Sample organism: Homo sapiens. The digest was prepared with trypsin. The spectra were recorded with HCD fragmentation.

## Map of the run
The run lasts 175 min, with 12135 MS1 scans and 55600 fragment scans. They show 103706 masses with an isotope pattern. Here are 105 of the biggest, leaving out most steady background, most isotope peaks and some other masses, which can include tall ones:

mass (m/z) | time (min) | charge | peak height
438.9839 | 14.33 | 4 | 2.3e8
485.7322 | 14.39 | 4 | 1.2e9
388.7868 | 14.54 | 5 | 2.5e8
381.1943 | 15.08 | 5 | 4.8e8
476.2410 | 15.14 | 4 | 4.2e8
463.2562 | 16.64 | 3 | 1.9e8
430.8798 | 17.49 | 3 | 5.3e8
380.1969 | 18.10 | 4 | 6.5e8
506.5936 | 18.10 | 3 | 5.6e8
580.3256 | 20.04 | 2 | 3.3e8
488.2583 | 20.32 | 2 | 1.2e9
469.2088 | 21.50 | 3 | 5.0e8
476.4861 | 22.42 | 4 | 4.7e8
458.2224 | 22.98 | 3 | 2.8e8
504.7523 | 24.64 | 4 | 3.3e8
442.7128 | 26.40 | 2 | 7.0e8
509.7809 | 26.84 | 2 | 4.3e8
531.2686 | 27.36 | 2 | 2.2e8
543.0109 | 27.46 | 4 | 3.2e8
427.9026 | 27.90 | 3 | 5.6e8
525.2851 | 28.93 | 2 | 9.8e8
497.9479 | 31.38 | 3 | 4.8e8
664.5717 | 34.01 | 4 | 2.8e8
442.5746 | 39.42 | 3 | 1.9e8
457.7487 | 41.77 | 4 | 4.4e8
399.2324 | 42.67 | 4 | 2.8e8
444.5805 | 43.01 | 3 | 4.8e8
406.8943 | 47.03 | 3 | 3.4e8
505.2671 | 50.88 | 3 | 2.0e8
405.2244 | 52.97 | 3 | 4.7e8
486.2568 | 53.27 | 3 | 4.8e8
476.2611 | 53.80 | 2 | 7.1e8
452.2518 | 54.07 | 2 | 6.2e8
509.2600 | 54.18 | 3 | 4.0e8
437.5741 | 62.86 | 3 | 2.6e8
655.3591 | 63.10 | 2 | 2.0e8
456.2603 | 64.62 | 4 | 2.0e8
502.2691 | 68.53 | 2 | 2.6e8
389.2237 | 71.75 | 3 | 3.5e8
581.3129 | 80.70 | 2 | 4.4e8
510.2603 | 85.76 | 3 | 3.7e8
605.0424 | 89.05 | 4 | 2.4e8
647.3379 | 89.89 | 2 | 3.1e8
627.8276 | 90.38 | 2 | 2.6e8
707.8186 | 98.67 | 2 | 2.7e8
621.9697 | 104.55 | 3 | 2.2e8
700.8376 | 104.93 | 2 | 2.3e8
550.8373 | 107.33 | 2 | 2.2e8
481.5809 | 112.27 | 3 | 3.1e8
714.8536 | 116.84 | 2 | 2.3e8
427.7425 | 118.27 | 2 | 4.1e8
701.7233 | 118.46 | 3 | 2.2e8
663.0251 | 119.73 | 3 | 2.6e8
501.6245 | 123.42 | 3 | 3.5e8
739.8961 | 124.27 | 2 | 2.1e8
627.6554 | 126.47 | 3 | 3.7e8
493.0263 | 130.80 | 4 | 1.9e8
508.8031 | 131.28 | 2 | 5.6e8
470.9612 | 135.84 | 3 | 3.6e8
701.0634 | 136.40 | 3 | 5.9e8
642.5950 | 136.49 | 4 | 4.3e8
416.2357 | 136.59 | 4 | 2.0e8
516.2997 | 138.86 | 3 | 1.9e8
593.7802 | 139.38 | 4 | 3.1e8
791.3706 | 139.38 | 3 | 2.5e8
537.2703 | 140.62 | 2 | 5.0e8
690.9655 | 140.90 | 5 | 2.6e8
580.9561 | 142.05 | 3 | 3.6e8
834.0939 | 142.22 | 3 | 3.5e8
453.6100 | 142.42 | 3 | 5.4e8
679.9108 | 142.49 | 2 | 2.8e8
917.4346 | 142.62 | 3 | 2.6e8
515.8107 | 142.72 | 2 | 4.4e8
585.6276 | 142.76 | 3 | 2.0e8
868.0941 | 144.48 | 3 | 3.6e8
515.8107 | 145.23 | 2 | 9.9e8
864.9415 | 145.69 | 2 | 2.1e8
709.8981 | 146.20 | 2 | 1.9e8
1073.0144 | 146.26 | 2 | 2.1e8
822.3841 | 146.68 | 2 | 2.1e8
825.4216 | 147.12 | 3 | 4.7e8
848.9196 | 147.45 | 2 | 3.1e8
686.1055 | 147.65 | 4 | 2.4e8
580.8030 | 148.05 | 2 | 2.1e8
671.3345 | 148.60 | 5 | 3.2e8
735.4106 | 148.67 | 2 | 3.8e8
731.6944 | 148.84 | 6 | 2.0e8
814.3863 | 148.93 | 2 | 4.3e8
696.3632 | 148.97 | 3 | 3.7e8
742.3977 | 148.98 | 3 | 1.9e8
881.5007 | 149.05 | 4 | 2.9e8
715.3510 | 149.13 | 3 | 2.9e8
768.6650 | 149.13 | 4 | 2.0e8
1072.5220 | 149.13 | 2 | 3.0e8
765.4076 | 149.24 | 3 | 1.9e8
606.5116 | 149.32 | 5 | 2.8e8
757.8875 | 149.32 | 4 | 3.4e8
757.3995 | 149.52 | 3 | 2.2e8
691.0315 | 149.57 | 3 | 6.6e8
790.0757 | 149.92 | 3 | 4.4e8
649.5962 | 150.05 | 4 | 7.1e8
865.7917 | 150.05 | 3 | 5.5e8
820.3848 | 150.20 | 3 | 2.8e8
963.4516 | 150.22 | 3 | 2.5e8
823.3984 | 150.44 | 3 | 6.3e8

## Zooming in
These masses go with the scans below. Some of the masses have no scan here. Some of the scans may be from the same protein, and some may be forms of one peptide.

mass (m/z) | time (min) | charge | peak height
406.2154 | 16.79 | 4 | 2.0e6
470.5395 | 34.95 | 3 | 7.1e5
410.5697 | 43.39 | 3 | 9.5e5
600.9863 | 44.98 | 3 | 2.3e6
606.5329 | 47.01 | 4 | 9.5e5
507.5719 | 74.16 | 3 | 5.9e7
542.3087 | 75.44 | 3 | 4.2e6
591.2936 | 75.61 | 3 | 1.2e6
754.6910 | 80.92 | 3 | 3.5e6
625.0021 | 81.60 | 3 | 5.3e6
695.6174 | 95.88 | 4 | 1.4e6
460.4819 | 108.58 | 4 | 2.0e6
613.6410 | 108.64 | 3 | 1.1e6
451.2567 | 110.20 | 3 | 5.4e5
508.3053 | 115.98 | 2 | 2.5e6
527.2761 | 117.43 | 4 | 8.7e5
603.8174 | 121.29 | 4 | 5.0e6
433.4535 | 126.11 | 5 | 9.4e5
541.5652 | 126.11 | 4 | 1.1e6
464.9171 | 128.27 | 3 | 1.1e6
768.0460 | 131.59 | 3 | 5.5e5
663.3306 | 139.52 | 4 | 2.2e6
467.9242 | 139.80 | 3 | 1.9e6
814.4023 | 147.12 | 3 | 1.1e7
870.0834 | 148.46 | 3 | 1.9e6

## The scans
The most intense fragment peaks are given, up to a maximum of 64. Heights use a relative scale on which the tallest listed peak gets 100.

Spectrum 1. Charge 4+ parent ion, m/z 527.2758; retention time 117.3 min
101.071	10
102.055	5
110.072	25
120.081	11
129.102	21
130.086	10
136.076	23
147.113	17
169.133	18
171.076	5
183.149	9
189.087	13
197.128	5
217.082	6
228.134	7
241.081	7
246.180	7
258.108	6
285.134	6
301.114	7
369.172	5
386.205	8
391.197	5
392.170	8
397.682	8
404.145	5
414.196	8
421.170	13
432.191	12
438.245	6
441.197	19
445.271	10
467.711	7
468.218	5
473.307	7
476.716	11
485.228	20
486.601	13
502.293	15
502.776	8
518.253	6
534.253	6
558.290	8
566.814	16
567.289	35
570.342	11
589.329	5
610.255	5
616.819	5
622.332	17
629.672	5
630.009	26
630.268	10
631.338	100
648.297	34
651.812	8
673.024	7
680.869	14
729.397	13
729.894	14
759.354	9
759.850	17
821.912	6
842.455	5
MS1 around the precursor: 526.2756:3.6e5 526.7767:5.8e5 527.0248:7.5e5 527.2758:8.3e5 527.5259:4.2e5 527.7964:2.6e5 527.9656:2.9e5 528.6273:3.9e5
Peptide call: QEYLNPVEENPFVSRRK selected as M+1 - 99%
Ions assigned: 101.07 a_1 | 102.06 imm. E | 120.08 imm. F | 129.10 y_1-H2O | 130.09 y_1-NH3 | 136.08 imm. Y | 147.11 y_1 | 169.13 internal-PV-CO | 197.13 internal-PV | 228.13 internal-LN | 241.08 b_2-NH3 | 258.11 b_2 | 391.20 internal-YLN | 404.15 b_3-NH3 | 421.17 b_3 | 445.27 y_7++ | 486.60 y_12+++ | 502.29 y_8++ | 534.25 b_4 | 566.81 y_9++ | 622.33 y_10-H2O++ | 631.34 y_10++ | 648.30 b_5 | 680.87 y_11++ | 729.40 y_12++ | 729.89 y_12++ isotope

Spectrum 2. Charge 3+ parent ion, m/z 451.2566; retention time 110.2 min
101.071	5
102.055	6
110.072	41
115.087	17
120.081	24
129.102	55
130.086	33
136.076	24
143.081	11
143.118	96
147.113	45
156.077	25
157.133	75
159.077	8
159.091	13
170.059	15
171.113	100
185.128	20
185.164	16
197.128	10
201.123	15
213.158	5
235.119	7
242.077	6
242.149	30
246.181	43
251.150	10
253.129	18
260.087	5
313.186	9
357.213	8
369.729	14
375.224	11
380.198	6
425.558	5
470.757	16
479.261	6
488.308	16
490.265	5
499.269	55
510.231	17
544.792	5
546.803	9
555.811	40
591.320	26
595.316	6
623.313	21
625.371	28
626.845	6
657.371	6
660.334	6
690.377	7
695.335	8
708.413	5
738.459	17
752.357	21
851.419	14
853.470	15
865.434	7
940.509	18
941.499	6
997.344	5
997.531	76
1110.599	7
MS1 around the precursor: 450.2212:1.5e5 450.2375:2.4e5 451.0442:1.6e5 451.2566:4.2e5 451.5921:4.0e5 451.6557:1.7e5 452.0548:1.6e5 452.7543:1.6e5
Peptide call: VAALGSDLHIEVK - 99%
Ions assigned: 102.06 imm. E | 110.07 imm. H | 115.09 internal-AA-CO | 129.10 y_1-H2O | 130.09 y_1-NH3 | 143.08 internal-AA | 143.12 a_2 | 147.11 y_1 | 157.13 internal-AL-CO | 171.11 b_2 | 185.13 internal-AL | 242.08 internal-GSD-H2O | 242.15 b_3 | 246.18 y_2 | 251.15 internal-LH | 260.09 internal-GSD | 313.19 y_5++ | 357.21 y_3-H2O | 369.73 y_6++ | 375.22 y_3 | 470.76 y_8++ | 479.26 internal-DLHI | 488.31 y_4 | 490.27 y_9-H2O++ | 499.27 y_9++ | 544.79 b_11-H2O++ | 546.80 y_10-H2O++ | 555.81 y_10++ | 625.37 y_5 | 626.85 y_12++ | 738.46 y_6 | 853.47 y_7 | 940.51 y_8 | 997.53 y_9

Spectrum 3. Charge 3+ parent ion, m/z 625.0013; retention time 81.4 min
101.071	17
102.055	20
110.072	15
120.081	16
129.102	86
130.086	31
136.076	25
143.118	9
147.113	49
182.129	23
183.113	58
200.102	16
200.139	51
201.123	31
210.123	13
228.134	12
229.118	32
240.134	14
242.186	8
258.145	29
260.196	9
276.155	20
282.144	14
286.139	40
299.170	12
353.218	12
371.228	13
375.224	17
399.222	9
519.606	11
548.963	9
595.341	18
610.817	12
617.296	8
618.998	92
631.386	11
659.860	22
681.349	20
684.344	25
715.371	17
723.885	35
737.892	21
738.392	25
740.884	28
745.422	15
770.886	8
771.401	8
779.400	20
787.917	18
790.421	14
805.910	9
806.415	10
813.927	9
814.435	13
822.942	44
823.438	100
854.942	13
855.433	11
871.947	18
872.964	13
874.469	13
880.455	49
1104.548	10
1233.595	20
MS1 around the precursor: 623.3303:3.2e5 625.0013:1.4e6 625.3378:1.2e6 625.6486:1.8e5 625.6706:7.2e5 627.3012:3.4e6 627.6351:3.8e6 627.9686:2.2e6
Peptide call: LDGLIKETEENENKIK - 99%
Ions assigned: 102.06 imm. E | 129.10 y_1-H2O | 130.09 y_1-NH3 | 147.11 y_1 | 201.12 a_2 | 229.12 b_2 | 242.19 y_2-H2O | 258.15 a_3 | 260.20 y_2 | 286.14 b_3 | 371.23 a_4 | 399.22 b_4 | 548.96 y_14+++ | 617.30 y_10++ | 619.00 precursor-H2O+++ | 681.35 y_11++ | 737.89 y_12++ | 738.39 y_12++ isotope | 745.42 y_6 | 814.44 y_14-NH3++ | 822.94 y_14++ | 854.94 b_15-H2O++ | 855.43 b_15-NH3++ | 871.95 y_15-NH3++ | 874.47 y_7 | 880.46 y_15++ | 1104.55 y_9 | 1233.60 y_10

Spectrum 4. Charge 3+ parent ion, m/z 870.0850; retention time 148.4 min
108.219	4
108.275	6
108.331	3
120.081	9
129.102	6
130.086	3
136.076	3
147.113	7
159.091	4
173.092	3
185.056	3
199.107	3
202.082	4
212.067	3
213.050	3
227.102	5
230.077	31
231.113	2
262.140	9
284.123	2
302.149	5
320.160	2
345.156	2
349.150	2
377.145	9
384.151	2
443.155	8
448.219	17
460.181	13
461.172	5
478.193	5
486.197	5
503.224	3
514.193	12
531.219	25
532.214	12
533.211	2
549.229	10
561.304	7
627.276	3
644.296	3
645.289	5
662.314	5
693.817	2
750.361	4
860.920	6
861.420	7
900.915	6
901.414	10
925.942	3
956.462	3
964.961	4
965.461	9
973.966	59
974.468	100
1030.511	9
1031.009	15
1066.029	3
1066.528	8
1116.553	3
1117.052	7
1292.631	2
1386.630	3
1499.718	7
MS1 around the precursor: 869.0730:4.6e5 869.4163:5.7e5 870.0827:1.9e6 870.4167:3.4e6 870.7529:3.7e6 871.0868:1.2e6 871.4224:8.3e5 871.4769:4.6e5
Peptide call: DNFTAIPEGTNGVEERMSVIWDK - 99%
Ions assigned: 120.08 imm. F | 129.10 y_1-H2O | 130.09 y_1-NH3 | 147.11 y_1 | 159.09 imm. W | 173.09 internal-TA | 199.11 internal-PE-CO | 202.08 a_2 | 212.07 b_2-H2O | 213.05 b_2-NH3 | 227.10 internal-PE | 230.08 b_2 | 262.14 y_2 | 284.12 internal-PEG | 302.15 internal-FTA-H2O | 320.16 internal-FTA | 349.15 a_3 | 377.15 b_3 | 448.22 y_3 | 460.18 b_4-H2O | 461.17 b_4-NH3 | 478.19 b_4 | 531.22 b_5-H2O | 549.23 b_5 | 561.30 y_4 | 645.29 b_6-NH3 | 662.31 b_6 | 860.92 y_15++ | 861.42 y_7-NH3 | 964.96 y_17-H2O++ | 965.46 y_17-NH3++ | 973.97 y_17++ | 974.47 y_17++ isotope | 1030.51 y_18++ | 1031.01 y_18++ isotope | 1066.03 y_19++ | 1066.53 y_19++ isotope | 1116.55 y_20++ | 1117.05 y_20++ isotope | 1292.63 y_10

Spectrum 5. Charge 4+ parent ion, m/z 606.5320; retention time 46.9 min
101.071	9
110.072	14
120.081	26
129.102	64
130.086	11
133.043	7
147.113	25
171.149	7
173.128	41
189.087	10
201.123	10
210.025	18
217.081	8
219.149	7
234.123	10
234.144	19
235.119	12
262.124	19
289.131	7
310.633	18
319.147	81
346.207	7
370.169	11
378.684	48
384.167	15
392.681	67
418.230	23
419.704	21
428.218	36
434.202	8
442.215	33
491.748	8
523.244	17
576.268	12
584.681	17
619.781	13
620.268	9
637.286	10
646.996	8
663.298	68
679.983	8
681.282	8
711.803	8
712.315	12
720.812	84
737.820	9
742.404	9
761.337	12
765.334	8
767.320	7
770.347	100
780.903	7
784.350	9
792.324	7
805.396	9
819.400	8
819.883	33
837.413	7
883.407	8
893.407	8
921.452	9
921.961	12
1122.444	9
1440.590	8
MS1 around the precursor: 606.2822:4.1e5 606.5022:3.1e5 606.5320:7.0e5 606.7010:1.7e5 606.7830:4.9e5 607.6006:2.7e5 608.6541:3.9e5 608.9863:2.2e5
Peptide call: KC[Carbamidomethyl]PHNFVVDSSSC[Carbamidomethyl]VRAC[Carbamidomethyl]PSSK selected as M+1 - 99%
Ions assigned: 110.07 imm. H | 120.08 imm. F | 129.10 y_1-H2O | 130.09 y_1-NH3 | 133.04 imm. C(cam) | 147.11 y_1 | 234.14 y_2 | 235.12 internal-PH | 262.12 b_4++ | 289.13 b_2 | 310.63 b_5-NH3++ | 319.15 b_5++ | 384.17 b_6-NH3++ | 392.68 b_6++ | 418.23 y_4 | 442.22 b_7++ | 491.75 b_8++ | 523.24 b_4 | 576.27 y_10++ | 619.78 y_11++ | 637.29 b_5 | 663.30 y_12++ | 711.80 y_13-H2O++ | 720.81 y_13++ | 761.34 y_14-H2O++ | 765.33 y_20+++ | 767.32 b_6-NH3 | 770.35 y_14++ | 784.35 b_6 | 805.40 y_7 | 819.88 y_15++ | 893.41 y_16++

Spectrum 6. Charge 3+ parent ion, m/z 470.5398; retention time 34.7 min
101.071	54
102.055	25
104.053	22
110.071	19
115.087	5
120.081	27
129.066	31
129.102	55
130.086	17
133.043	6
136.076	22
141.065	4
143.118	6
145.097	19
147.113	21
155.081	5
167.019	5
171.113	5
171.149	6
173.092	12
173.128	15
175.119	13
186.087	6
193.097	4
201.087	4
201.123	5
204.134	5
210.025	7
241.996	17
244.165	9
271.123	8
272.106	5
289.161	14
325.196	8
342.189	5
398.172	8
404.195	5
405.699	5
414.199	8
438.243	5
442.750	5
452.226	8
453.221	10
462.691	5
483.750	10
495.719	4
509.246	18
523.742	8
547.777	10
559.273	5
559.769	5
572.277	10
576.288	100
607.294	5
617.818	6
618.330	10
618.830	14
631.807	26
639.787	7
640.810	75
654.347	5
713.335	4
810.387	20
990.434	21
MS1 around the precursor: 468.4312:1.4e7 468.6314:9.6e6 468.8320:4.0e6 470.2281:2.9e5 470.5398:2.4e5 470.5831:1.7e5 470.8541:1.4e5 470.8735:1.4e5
Peptide call: MC[Carbamidomethyl]KPC[Carbamidomethyl]TDIC[Carbamidomethyl]PK - 90%
Ions assigned: 104.05 imm. M | 129.10 y_1-H2O | 130.09 y_1-NH3 | 133.04 imm. C(cam) | 147.11 y_1 | 244.17 y_2 | 404.20 y_3 | 495.72 y_8++ | 559.77 y_9++ | 639.79 y_10++ | 990.43 y_8

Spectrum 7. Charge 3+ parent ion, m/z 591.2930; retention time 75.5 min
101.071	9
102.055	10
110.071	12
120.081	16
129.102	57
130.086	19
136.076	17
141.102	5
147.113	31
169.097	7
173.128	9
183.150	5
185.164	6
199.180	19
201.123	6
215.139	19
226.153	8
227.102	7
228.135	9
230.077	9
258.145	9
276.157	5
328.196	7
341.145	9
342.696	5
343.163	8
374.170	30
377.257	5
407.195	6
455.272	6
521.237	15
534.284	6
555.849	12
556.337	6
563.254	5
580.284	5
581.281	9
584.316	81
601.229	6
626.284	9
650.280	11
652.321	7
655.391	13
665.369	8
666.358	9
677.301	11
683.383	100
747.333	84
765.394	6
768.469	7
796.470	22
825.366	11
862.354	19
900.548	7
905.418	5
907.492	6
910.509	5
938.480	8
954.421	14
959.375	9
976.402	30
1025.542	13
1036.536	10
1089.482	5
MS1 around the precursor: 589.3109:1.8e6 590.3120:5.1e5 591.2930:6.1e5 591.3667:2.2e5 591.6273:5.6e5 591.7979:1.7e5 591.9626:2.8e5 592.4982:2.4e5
Peptide call: QRVAEVLNDPENMEK - 99%
Ions assigned: 101.07 a_1 | 102.06 imm. E | 129.10 y_1-H2O | 130.09 y_1-NH3 | 147.11 y_1 | 227.10 internal-PE | 228.14 internal-LN | 230.08 internal-ND | 258.15 y_2-H2O | 276.16 y_2 | 341.15 internal-PEN | 343.16 internal-LND | 374.17 y_6++ | 407.20 y_3 | 455.27 b_4 | 521.24 y_4 | 584.32 b_5 | 601.23 internal-PENME | 650.28 y_5 | 655.39 a_6 | 665.37 b_6-H2O | 666.36 b_6-NH3 | 683.38 b_6 | 747.33 y_6 | 768.47 a_7 | 796.47 b_7 | 862.35 y_7 | 910.51 b_8 | 959.38 y_8-NH3 | 976.40 y_8 | 1025.54 b_9 | 1089.48 y_9

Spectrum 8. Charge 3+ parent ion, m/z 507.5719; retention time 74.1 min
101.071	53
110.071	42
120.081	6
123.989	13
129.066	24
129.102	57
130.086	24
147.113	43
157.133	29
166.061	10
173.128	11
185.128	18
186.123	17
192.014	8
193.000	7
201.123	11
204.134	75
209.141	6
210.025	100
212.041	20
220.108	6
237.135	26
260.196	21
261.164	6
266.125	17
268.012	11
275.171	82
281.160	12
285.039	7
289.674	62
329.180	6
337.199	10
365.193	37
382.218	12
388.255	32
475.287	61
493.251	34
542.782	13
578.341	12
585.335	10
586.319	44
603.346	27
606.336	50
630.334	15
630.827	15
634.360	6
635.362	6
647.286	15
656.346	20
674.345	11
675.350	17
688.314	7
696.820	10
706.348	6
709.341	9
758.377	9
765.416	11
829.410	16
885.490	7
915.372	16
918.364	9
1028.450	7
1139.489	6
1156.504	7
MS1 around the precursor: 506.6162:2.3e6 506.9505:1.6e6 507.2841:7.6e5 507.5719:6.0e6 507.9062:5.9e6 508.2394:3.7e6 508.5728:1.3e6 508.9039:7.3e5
Peptide call: not identified

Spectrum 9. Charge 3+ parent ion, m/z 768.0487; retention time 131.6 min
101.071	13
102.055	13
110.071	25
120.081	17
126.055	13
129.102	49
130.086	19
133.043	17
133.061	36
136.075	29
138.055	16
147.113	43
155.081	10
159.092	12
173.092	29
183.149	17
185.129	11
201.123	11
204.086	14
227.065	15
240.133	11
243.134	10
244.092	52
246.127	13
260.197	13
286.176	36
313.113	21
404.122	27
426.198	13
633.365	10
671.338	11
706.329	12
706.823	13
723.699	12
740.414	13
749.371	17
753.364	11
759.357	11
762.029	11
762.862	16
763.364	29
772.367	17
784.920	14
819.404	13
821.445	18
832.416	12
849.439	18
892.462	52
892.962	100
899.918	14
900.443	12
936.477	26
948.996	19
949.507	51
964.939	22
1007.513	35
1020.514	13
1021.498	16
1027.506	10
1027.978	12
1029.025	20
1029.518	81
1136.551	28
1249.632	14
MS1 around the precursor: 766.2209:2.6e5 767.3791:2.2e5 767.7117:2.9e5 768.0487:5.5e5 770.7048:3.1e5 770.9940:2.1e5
Peptide call: DQC[Carbamidomethyl]ISELISRHEEESNILK selected as M+2 - 85%; or DQC[Carbamidomethyl]ISELISRHEEESN[Deamidated]ILK selected as M+1 - 5%
Deamidation and a 13C precursor both add about 1 Da.
Ions assigned (best match): 101.07 imm. Q | 102.06 imm. E | 110.07 imm. H | 129.10 y_1-H2O | 130.09 y_1-NH3 | 133.04 imm. C(cam) | 147.11 y_1 | 227.07 b_2-NH3 | 244.09 b_2 | 260.20 y_2 | 404.12 b_3 | 671.34 y_11++ | 892.46 y_15++ | 892.96 y_15++ isotope | 949.00 y_16++ | 1020.51 y_17-NH3++ | 1029.03 y_17++ | 1029.52 y_17++ isotope

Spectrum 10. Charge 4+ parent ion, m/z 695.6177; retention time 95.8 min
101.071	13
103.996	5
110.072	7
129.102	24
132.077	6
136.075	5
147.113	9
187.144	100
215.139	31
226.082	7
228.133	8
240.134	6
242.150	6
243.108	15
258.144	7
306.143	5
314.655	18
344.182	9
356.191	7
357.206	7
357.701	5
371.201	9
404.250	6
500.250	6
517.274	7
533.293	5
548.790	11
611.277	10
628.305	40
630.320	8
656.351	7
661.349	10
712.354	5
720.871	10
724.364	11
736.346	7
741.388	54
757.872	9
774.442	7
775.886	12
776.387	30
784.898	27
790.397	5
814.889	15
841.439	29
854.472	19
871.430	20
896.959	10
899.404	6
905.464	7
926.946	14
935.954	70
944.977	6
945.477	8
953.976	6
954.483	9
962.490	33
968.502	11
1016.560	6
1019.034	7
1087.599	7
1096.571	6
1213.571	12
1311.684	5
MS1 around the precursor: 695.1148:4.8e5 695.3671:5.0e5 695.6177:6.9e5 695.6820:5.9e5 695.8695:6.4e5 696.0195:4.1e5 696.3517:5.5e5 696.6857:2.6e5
Peptide call: KENQQIINQIQESHAEIIQEKEK selected as M+2 - 99%
Ions assigned: 101.07 imm. Q | 110.07 imm. H | 129.10 y_1-H2O | 147.11 y_1 | 228.13 internal-IN | 240.13 b_2-H2O | 242.15 internal-QI | 243.11 internal-NQ | 258.14 b_2 | 306.14 b_5-NH3++ | 314.66 b_5++ | 356.19 internal-INQ | 371.20 b_6++ | 404.25 y_3 | 500.25 b_4 | 533.29 y_4 | 548.79 b_9++ | 611.28 b_5-NH3 | 628.31 b_5 | 656.35 y_11++ | 661.35 y_5 | 712.35 y_12-NH3++ | 720.87 y_12++ | 724.36 b_6-NH3 | 741.39 b_6 | 775.89 y_13-H2O++ | 776.39 y_13-NH3++ | 784.90 y_13++ | 841.44 y_14++ | 854.47 b_7 | 896.96 y_15-NH3++ | 905.46 y_15++ | 953.98 y_16-NH3++ | 954.48 y_16-NH3++ isotope | 962.49 y_16++ | 1016.56 y_8 | 1019.03 y_17++ | 1087.60 y_9 | 1096.57 b_9 | 1311.68 y_11

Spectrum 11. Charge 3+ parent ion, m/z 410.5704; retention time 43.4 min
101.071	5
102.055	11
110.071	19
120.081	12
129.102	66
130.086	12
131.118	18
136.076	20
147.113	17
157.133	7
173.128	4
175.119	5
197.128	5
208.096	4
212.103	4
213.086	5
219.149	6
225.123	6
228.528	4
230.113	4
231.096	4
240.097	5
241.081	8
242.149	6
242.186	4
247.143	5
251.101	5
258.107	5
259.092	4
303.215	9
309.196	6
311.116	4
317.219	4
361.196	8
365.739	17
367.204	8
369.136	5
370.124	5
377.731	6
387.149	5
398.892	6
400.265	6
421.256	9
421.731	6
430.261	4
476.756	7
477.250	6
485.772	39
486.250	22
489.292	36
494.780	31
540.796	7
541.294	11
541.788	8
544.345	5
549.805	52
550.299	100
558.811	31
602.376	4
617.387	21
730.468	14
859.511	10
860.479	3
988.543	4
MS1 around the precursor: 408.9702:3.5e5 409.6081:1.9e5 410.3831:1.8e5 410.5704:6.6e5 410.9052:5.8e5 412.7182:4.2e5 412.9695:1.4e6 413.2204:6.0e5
Peptide call: LQEELKWRK - 99%
Ions assigned: 101.07 imm. Q | 102.06 imm. E | 129.10 y_1-H2O | 130.09 y_1-NH3 | 147.11 y_1 | 225.12 b_2-NH3 | 230.11 internal-QE-CO | 231.10 internal-EE-CO | 240.10 internal-QE-H2O | 241.08 internal-EE-H2O | 242.15 b_2 | 242.19 internal-LK | 258.11 internal-QE | 259.09 internal-EE | 303.22 y_2 | 309.20 y_4++ | 365.74 y_5++ | 369.14 internal-QEE-H2O | 387.15 internal-QEE | 421.26 y_6-H2O++ | 430.26 y_6++ | 485.77 y_7-H2O++ | 489.29 y_3 | 494.78 y_7++ | 549.81 y_8-H2O++ | 550.30 y_8-NH3++ | 558.81 y_8++ | 617.39 y_4 | 730.47 y_5 | 859.51 y_6 | 988.54 y_7

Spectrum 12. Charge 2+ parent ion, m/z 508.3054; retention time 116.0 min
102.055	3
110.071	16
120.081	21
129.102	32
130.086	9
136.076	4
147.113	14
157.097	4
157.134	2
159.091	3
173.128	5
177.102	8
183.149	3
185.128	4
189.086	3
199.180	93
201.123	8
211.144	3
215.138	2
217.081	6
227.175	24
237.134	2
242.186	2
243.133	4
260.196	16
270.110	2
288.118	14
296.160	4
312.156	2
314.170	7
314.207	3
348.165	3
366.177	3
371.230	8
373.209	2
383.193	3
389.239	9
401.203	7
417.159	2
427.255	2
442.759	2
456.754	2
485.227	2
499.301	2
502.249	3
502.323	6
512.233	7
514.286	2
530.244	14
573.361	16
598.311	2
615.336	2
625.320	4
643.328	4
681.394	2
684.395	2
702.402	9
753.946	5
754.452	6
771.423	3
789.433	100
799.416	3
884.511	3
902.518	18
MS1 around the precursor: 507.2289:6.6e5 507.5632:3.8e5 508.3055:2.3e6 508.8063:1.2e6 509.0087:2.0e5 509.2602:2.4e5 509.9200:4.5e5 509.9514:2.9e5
Peptide call: LLSEALELK - 99%
Ions assigned: 102.06 imm. E | 129.10 y_1-H2O | 130.09 y_1-NH3 | 147.11 y_1 | 157.13 internal-AL-CO | 173.13 internal-LS-CO | 185.13 internal-AL | 189.09 internal-SE-CO | 199.18 a_2 | 201.12 internal-LS | 215.14 internal-LE-CO | 217.08 internal-SE | 227.18 b_2 | 242.19 y_2-H2O | 243.13 internal-LE | 260.20 y_2 | 270.11 internal-SEA-H2O | 288.12 internal-SEA | 296.16 internal-EAL-H2O | 314.17 internal-EAL | 314.21 b_3 | 371.23 y_3-H2O | 389.24 y_3 | 401.20 internal-LSEA | 427.26 internal-ALEL | 442.76 y_8-H2O++ | 499.30 precursor-H2O++ | 502.32 y_4 | 514.29 b_5 | 573.36 y_5 | 684.40 y_6-H2O | 702.40 y_6 | 771.42 y_7-H2O | 789.43 y_7 | 884.51 y_8-H2O | 902.52 y_8

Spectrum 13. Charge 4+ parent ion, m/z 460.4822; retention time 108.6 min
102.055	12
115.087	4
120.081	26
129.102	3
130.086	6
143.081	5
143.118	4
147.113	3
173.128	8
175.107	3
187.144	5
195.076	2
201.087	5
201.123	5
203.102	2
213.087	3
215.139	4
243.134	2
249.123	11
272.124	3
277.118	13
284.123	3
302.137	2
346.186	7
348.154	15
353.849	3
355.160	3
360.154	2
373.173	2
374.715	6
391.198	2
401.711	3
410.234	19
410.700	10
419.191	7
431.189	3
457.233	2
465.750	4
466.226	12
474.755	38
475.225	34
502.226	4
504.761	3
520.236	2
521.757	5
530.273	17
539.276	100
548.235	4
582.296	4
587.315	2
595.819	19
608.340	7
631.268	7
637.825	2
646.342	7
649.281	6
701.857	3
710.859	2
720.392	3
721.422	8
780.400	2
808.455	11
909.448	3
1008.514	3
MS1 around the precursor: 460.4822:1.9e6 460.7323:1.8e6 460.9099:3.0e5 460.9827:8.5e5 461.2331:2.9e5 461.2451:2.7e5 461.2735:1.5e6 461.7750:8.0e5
Peptide call: FEAAETLEEAAMRSRK - 99%
Ions assigned: 102.06 imm. E | 115.09 internal-AA-CO | 120.08 imm. F | 129.10 y_1-H2O | 130.09 y_1-NH3 | 143.08 internal-AA | 147.11 y_1 | 187.14 internal-TL-CO | 201.09 internal-EA | 215.14 internal-TL | 243.13 internal-LE | 249.12 a_2 | 272.12 internal-EAA | 277.12 b_2 | 284.12 internal-AET-H2O | 302.14 internal-AET | 348.15 b_3 | 373.17 internal-AAET | 374.72 y_6++ | 391.20 a_4 | 410.23 y_7++ | 419.19 b_4 | 465.75 y_8-H2O++ | 474.76 y_8++ | 520.24 a_5 | 530.27 y_9-H2O++ | 539.28 y_9++ | 548.24 b_5 | 595.82 y_10++ | 631.27 b_6-H2O | 637.83 y_11-NH3++ | 646.34 y_11++ | 649.28 b_6 | 701.86 y_12-H2O++ | 710.86 y_12++

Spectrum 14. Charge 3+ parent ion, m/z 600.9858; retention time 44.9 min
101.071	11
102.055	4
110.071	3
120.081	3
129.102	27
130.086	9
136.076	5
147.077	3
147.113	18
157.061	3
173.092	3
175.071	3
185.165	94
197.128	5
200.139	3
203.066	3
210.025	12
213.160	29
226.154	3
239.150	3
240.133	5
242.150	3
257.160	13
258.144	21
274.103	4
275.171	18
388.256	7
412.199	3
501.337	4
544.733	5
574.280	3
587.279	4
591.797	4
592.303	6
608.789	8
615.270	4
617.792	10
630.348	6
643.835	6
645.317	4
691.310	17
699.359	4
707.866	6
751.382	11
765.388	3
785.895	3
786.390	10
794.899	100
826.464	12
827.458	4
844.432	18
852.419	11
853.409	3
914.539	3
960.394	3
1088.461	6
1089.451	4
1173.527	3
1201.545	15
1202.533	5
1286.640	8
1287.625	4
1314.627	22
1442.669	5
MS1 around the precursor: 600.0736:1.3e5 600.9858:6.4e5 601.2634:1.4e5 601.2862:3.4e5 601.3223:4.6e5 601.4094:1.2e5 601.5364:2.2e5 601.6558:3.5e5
Peptide call: LVSSQEQDREQLIQK - 99%
Ions assigned: 101.07 imm. Q | 102.06 imm. E | 129.10 y_1-H2O | 130.09 y_1-NH3 | 147.08 internal-SS-CO | 147.11 y_1 | 157.06 internal-SS-H2O | 175.07 internal-SS | 185.17 a_2 | 213.16 b_2 | 242.15 internal-QL | 257.16 y_2-H2O | 258.14 y_2-NH3 | 275.17 y_2 | 388.26 y_3 | 501.34 y_4 | 643.84 y_10++ | 699.36 y_11-NH3++ | 707.87 y_11++ | 751.38 y_12++ | 785.90 y_13-H2O++ | 786.39 y_13-NH3++ | 794.90 y_13++ | 844.43 y_14++ | 914.54 y_7

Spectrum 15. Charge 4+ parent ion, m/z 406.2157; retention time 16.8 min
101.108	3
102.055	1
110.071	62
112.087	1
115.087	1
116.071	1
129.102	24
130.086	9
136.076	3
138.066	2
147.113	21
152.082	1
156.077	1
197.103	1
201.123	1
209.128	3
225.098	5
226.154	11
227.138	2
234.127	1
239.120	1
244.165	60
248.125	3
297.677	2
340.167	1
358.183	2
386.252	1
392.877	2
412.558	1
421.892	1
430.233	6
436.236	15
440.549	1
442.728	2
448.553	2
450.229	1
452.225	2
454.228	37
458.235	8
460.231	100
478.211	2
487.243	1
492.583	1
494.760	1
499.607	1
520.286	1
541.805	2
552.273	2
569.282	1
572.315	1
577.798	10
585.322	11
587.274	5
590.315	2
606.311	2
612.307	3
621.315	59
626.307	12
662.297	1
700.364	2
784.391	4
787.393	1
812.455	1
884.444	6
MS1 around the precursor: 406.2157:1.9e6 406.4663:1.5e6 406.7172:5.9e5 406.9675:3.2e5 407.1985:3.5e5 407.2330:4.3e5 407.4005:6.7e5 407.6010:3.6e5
Peptide call: HSNRPSIEVRSDPK - 99%
Ions assigned: 101.11 imm. K | 102.06 imm. E | 110.07 imm. H | 112.09 imm. R-NH3 | 129.10 y_1-H2O | 130.09 y_1-NH3 | 147.11 y_1 | 197.10 a_2 | 201.12 internal-SI | 225.10 b_2 | 226.15 y_2-H2O | 227.14 y_2-NH3 | 239.12 b_4-H2O++ | 244.17 y_2 | 248.13 b_4++ | 340.17 b_6++ | 358.18 internal-SNR | 392.88 b_10+++ | 421.89 b_11+++ | 452.23 b_8-H2O++ | 458.24 internal-VRSD | 460.23 b_12+++ | 478.21 b_4-NH3 | 492.58 b_13+++ | 662.30 b_6-NH3

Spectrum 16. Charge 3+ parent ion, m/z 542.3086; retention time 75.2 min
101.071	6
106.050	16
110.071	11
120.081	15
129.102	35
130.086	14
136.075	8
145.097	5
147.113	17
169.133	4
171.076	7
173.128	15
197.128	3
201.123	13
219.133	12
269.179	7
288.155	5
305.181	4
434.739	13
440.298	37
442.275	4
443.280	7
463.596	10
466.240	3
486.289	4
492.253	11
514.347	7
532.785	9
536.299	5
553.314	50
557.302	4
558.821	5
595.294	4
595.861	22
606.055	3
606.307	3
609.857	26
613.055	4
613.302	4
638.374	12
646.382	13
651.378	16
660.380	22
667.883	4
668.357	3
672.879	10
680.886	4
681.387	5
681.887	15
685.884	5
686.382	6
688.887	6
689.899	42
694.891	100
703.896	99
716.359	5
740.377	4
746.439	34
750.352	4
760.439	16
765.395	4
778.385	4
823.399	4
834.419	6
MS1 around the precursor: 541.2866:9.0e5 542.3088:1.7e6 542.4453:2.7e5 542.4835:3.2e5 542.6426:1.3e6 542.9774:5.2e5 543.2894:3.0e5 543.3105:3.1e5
Peptide call: RIVAPPGGRSNITSLS - 90%
Ions assigned: 106.05 y_1 | 201.12 y_2-H2O | 219.13 y_2 | 269.18 b_5++ | 288.16 y_3-H2O | 440.30 b_4 | 536.30 precursor-H2O+++ | 553.31 b_11++ | 609.86 b_12++ | 651.38 b_13-H2O++ | 660.38 b_13++ | 694.89 b_14-H2O++ | 703.90 b_14++ | 760.44 b_15++

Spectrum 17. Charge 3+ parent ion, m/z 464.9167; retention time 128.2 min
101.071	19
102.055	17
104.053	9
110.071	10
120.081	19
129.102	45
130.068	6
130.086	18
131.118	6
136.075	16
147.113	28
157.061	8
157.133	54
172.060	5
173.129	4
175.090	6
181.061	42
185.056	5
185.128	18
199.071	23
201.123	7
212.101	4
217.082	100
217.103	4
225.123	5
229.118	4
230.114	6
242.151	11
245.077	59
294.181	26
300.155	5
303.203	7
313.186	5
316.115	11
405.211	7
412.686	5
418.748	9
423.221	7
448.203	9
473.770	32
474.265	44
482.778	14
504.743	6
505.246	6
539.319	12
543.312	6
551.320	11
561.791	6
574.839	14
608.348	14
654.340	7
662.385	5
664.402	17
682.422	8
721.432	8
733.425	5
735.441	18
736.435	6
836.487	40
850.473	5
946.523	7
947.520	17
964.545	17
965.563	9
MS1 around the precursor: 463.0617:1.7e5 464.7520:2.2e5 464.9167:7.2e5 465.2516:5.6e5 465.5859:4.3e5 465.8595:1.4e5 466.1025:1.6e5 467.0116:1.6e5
Peptide call: DEAIQTALKEFK - 99%
Ions assigned: 101.07 imm. Q | 102.06 imm. E | 120.08 imm. F | 129.10 y_1-H2O | 130.09 y_1-NH3 | 147.11 y_1 | 157.13 internal-AI-CO | 185.13 internal-AI | 212.10 internal-QT-H2O | 217.08 a_2 | 230.11 internal-QT | 242.15 internal-IQ | 245.08 b_2 | 294.18 y_2 | 313.19 internal-AIQ | 316.12 b_3 | 405.21 y_3-H2O | 418.75 y_7++ | 423.22 y_3 | 473.77 y_8-H2O++ | 474.27 y_8-NH3++ | 482.78 y_8++ | 539.32 y_9++ | 551.32 y_4 | 574.84 y_10++ | 664.40 y_5 | 735.44 y_6 | 836.49 y_7 | 947.52 y_8-NH3 | 964.55 y_8

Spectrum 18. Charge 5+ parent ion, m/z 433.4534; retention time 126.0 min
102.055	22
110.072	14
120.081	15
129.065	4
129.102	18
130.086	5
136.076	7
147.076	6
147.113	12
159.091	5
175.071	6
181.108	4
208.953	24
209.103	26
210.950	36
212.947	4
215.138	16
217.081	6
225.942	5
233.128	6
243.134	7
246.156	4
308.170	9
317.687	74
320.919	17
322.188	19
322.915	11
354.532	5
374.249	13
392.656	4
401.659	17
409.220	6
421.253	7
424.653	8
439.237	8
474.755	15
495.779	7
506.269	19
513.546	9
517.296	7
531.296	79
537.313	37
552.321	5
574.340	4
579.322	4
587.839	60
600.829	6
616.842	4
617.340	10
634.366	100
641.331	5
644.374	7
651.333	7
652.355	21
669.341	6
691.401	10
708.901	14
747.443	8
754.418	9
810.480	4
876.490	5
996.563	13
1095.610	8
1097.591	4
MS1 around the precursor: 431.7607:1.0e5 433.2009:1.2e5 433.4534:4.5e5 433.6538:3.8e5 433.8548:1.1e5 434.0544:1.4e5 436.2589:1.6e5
Peptide call: LAHVGEVRAQLLELPYARK - 99%
Ions assigned: 102.06 imm. E | 110.07 imm. H | 129.10 y_1-H2O | 130.09 y_1-NH3 | 136.08 imm. Y | 147.11 y_1 | 181.11 internal-AH-CO | 209.10 internal-AH | 215.14 internal-LE-CO | 243.13 internal-LE | 308.17 internal-AHV | 317.69 y_5++ | 322.19 b_3 | 354.53 b_10+++ | 374.25 y_3 | 421.25 b_4 | 531.30 b_10++ | 537.31 y_4 | 579.32 b_11-NH3++ | 587.84 b_11++ | 617.34 y_5-NH3 | 634.37 y_5 | 644.37 b_12++ | 708.90 b_13++ | 747.44 y_6 | 876.49 y_7

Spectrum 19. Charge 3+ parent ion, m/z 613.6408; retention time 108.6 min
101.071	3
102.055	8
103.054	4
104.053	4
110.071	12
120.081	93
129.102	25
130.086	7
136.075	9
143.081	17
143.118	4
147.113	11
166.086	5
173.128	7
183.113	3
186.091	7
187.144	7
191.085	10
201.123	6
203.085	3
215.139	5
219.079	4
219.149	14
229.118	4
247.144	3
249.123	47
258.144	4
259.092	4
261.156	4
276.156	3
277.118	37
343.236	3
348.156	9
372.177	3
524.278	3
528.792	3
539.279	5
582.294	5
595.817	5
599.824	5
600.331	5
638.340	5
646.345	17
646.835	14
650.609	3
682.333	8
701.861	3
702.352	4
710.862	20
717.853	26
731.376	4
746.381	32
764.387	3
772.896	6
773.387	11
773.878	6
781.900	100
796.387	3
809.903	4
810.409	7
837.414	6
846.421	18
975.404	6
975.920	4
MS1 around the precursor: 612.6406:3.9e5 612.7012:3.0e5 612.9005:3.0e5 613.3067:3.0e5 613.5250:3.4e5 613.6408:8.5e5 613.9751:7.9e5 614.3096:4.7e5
The same neutral mass as scan 13, in a different charge state and at about the same time. Recurring here: scan 13's b_2, b_3, y_1, y_9++, y_10++, y_11++ and y_12++.
Peptide call: FEAAETLEEAAMRSRK - 99%
Ions assigned: 102.06 imm. E | 104.05 imm. M | 120.08 imm. F | 129.10 y_1-H2O | 130.09 y_1-NH3 | 143.08 internal-AA | 147.11 y_1 | 187.14 internal-TL-CO | 203.09 internal-AM | 215.14 internal-TL | 249.12 a_2 | 259.09 internal-EE | 277.12 b_2 | 348.16 b_3 | 372.18 internal-LEE | 539.28 y_9++ | 595.82 y_10++ | 646.35 y_11++ | 701.86 y_12-H2O++ | 702.35 y_12-NH3++ | 710.86 y_12++ | 746.38 y_13++ | 772.90 y_14-H2O++ | 773.39 y_14-NH3++ | 781.90 y_14++ | 837.41 y_15-H2O++ | 846.42 y_15++

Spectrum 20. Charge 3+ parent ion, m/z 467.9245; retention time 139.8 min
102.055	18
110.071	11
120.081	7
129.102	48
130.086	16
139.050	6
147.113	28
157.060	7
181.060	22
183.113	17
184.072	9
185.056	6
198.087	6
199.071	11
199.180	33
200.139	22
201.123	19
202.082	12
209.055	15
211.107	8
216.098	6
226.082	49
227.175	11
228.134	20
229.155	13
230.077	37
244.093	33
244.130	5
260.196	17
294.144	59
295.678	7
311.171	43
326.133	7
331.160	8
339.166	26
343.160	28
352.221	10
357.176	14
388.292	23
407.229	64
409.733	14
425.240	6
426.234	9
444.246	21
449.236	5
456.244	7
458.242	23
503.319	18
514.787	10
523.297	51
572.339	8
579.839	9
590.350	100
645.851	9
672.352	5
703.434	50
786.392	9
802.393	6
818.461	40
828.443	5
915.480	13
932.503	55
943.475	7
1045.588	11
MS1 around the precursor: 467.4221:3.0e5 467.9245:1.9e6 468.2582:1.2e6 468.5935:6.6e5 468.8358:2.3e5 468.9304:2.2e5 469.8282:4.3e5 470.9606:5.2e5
Peptide call: ENIINDLSDKLK - 99%
Ions assigned: 102.06 a_1 | 129.10 y_1-H2O | 130.09 y_1-NH3 | 147.11 y_1 | 183.11 internal-LS-H2O | 199.18 internal-II-CO | 200.14 internal-NI-CO | 201.12 internal-LS | 202.08 internal-ND-CO | 216.10 a_2 | 226.08 b_2-H2O | 227.18 internal-II | 228.13 internal-NI | 230.08 internal-ND | 244.09 b_2 | 244.13 internal-DK | 260.20 y_2 | 295.68 y_5++ | 331.16 internal-SDK | 339.17 b_3-H2O | 343.16 internal-IND | 352.22 y_6++ | 357.18 b_3 | 388.29 y_3 | 409.73 y_7++ | 444.25 internal-LSDK | 456.24 internal-IIND | 458.24 y_8-NH3++ | 503.32 y_4 | 514.79 y_9-NH3++ | 523.30 y_9++ | 572.34 y_5-H2O | 579.84 y_10++ | 590.35 y_5 | 703.43 y_6 | 818.46 y_7 | 915.48 y_8-NH3 | 932.50 y_8 | 1045.59 y_9

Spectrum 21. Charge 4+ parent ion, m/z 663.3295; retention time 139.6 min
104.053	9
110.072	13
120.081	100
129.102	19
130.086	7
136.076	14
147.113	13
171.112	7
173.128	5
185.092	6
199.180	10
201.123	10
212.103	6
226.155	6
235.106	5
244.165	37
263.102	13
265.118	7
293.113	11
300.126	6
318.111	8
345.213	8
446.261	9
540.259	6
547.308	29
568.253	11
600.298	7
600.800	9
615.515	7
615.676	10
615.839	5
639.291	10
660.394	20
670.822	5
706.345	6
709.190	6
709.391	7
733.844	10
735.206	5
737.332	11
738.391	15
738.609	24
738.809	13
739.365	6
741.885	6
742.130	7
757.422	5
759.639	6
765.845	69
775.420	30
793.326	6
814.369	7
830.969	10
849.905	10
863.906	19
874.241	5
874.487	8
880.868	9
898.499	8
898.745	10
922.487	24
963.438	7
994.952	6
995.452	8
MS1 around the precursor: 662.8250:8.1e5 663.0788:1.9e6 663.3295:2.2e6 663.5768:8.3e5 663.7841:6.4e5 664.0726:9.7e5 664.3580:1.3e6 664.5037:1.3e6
Peptide call: MADLHAVPRGM[Oxidation]YDGPVFDLTTTPK selected as M+2 - 75%; or MADLHAVP[Oxidation]RGMYDGPVFDLTTTPK selected as M+2 - 20%
Positional isomers that this scan does not fully resolve.
Ions assigned (best match): 104.05 imm. M | 110.07 imm. H | 120.08 imm. F | 129.10 y_1-H2O | 130.09 y_1-NH3 | 136.08 imm. Y | 147.11 y_1 | 171.11 internal-AV | 226.16 y_2-H2O | 235.11 internal-FD-CO | 244.17 y_2 | 263.10 internal-FD | 318.11 b_3 | 345.21 y_3 | 446.26 y_4 | 540.26 a_5 | 547.31 y_5 | 568.25 b_5 | 639.29 b_6 | 660.39 y_6 | 737.33 b_13++ | 765.85 b_14++ | 775.42 y_7 | 814.37 b_15++ | 863.91 b_16++ | 922.49 y_8 | 994.95 b_18++ | 995.45 b_18++ isotope

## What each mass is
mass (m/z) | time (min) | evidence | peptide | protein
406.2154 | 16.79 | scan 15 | HSNRPSIEVRSDPK | TCEANC2
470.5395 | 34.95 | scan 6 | MC[Carbamidomethyl]KPC[Carbamidomethyl]TDIC[Carbamidomethyl]PK | ERBB4
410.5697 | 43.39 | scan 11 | LQEELKWRK | BTN3A3
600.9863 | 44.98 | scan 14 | LVSSQEQDREQLIQK | RB1CC1
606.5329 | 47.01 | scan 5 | KC[Carbamidomethyl]PHNFVVDSSSC[Carbamidomethyl]VRAC[Carbamidomethyl]PSSK selected as M+1 | ERBB4
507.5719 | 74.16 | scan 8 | unknown | -
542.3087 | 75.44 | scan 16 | RIVAPPGGRSNITSLS | DPYSL3
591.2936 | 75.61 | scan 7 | QRVAEVLNDPENMEK | KLC1
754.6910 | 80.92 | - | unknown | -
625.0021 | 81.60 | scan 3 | LDGLIKETEENENKIK | RB1CC1
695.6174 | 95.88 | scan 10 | KENQQIINQIQESHAEIIQEKEK selected as M+2 | RB1CC1
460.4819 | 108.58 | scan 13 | FEAAETLEEAAMRSRK | KLC1
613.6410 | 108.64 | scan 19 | FEAAETLEEAAMRSRK | KLC1
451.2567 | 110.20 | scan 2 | VAALGSDLHIEVK | BTN3A3
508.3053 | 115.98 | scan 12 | LLSEALELK | TCEANC2
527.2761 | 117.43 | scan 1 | QEYLNPVEENPFVSRRK selected as M+1 | ERBB4
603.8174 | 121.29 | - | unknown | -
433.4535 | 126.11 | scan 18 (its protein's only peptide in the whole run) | LAHVGEVRAQLLELPYARK | SERPINB9 (rests on one peptide)
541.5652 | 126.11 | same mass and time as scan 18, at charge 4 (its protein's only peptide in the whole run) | LAHVGEVRAQLLELPYARK | SERPINB9 (rests on one peptide)
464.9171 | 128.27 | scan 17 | DEAIQTALKEFK | RB1CC1
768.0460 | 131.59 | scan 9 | DQC[Carbamidomethyl]ISELISRHEEESNILK selected as M+2 | RB1CC1
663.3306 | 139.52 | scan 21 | MADLHAVPRGM[Oxidation]YDGPVFDLTTTPK selected as M+2 (site uncertain) | DPYSL3
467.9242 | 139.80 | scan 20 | ENIINDLSDKLK | RB1CC1
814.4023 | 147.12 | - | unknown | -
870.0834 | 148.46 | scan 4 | DNFTAIPEGTNGVEERMSVIWDK | DPYSL3

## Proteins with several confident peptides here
- Scans 1, 5 and 6: 3 peptides of Receptor tyrosine-protein kinase erbB-4 (ERBB4, Q15303). These scans cover residues 292-312, 322-332 and 1160-1176 of its 1308 residues.
- Scans 2 and 11: 2 peptides of Butyrophilin subfamily 3 member A3 (BTN3A3, O00478). These scans cover residues 143-155 and 308-316 of its 584 residues.
- Scans 3, 9, 10, 14, 17 and 20: 6 peptides of RB1-inducible coiled-coil protein 1 (RB1CC1, Q8TDY2). These scans cover residues 878-893, 1019-1041, 1134-1152, 1219-1233, 1239-1250 and 1344-1355 of its 1594 residues.
- Scans 4, 16 and 21: 3 peptides of Dihydropyrimidinase-related protein 3 (DPYSL3, Q14195). These scans cover residues 346-368, 488-511 and 555-570 of its 570 residues.
- Scans 7, 13 and 19: 2 peptides of Kinesin light chain 1 (KLC1, Q07866). These scans cover residues 480-495 and 504-518 of its 573 residues.
- Scans 12 and 15: 2 peptides of Transcription elongation factor A N-terminal and central domain-containing protein 2 (TCEANC2, Q96MN5). These scans cover residues 114-127 and 138-146 of its 208 residues.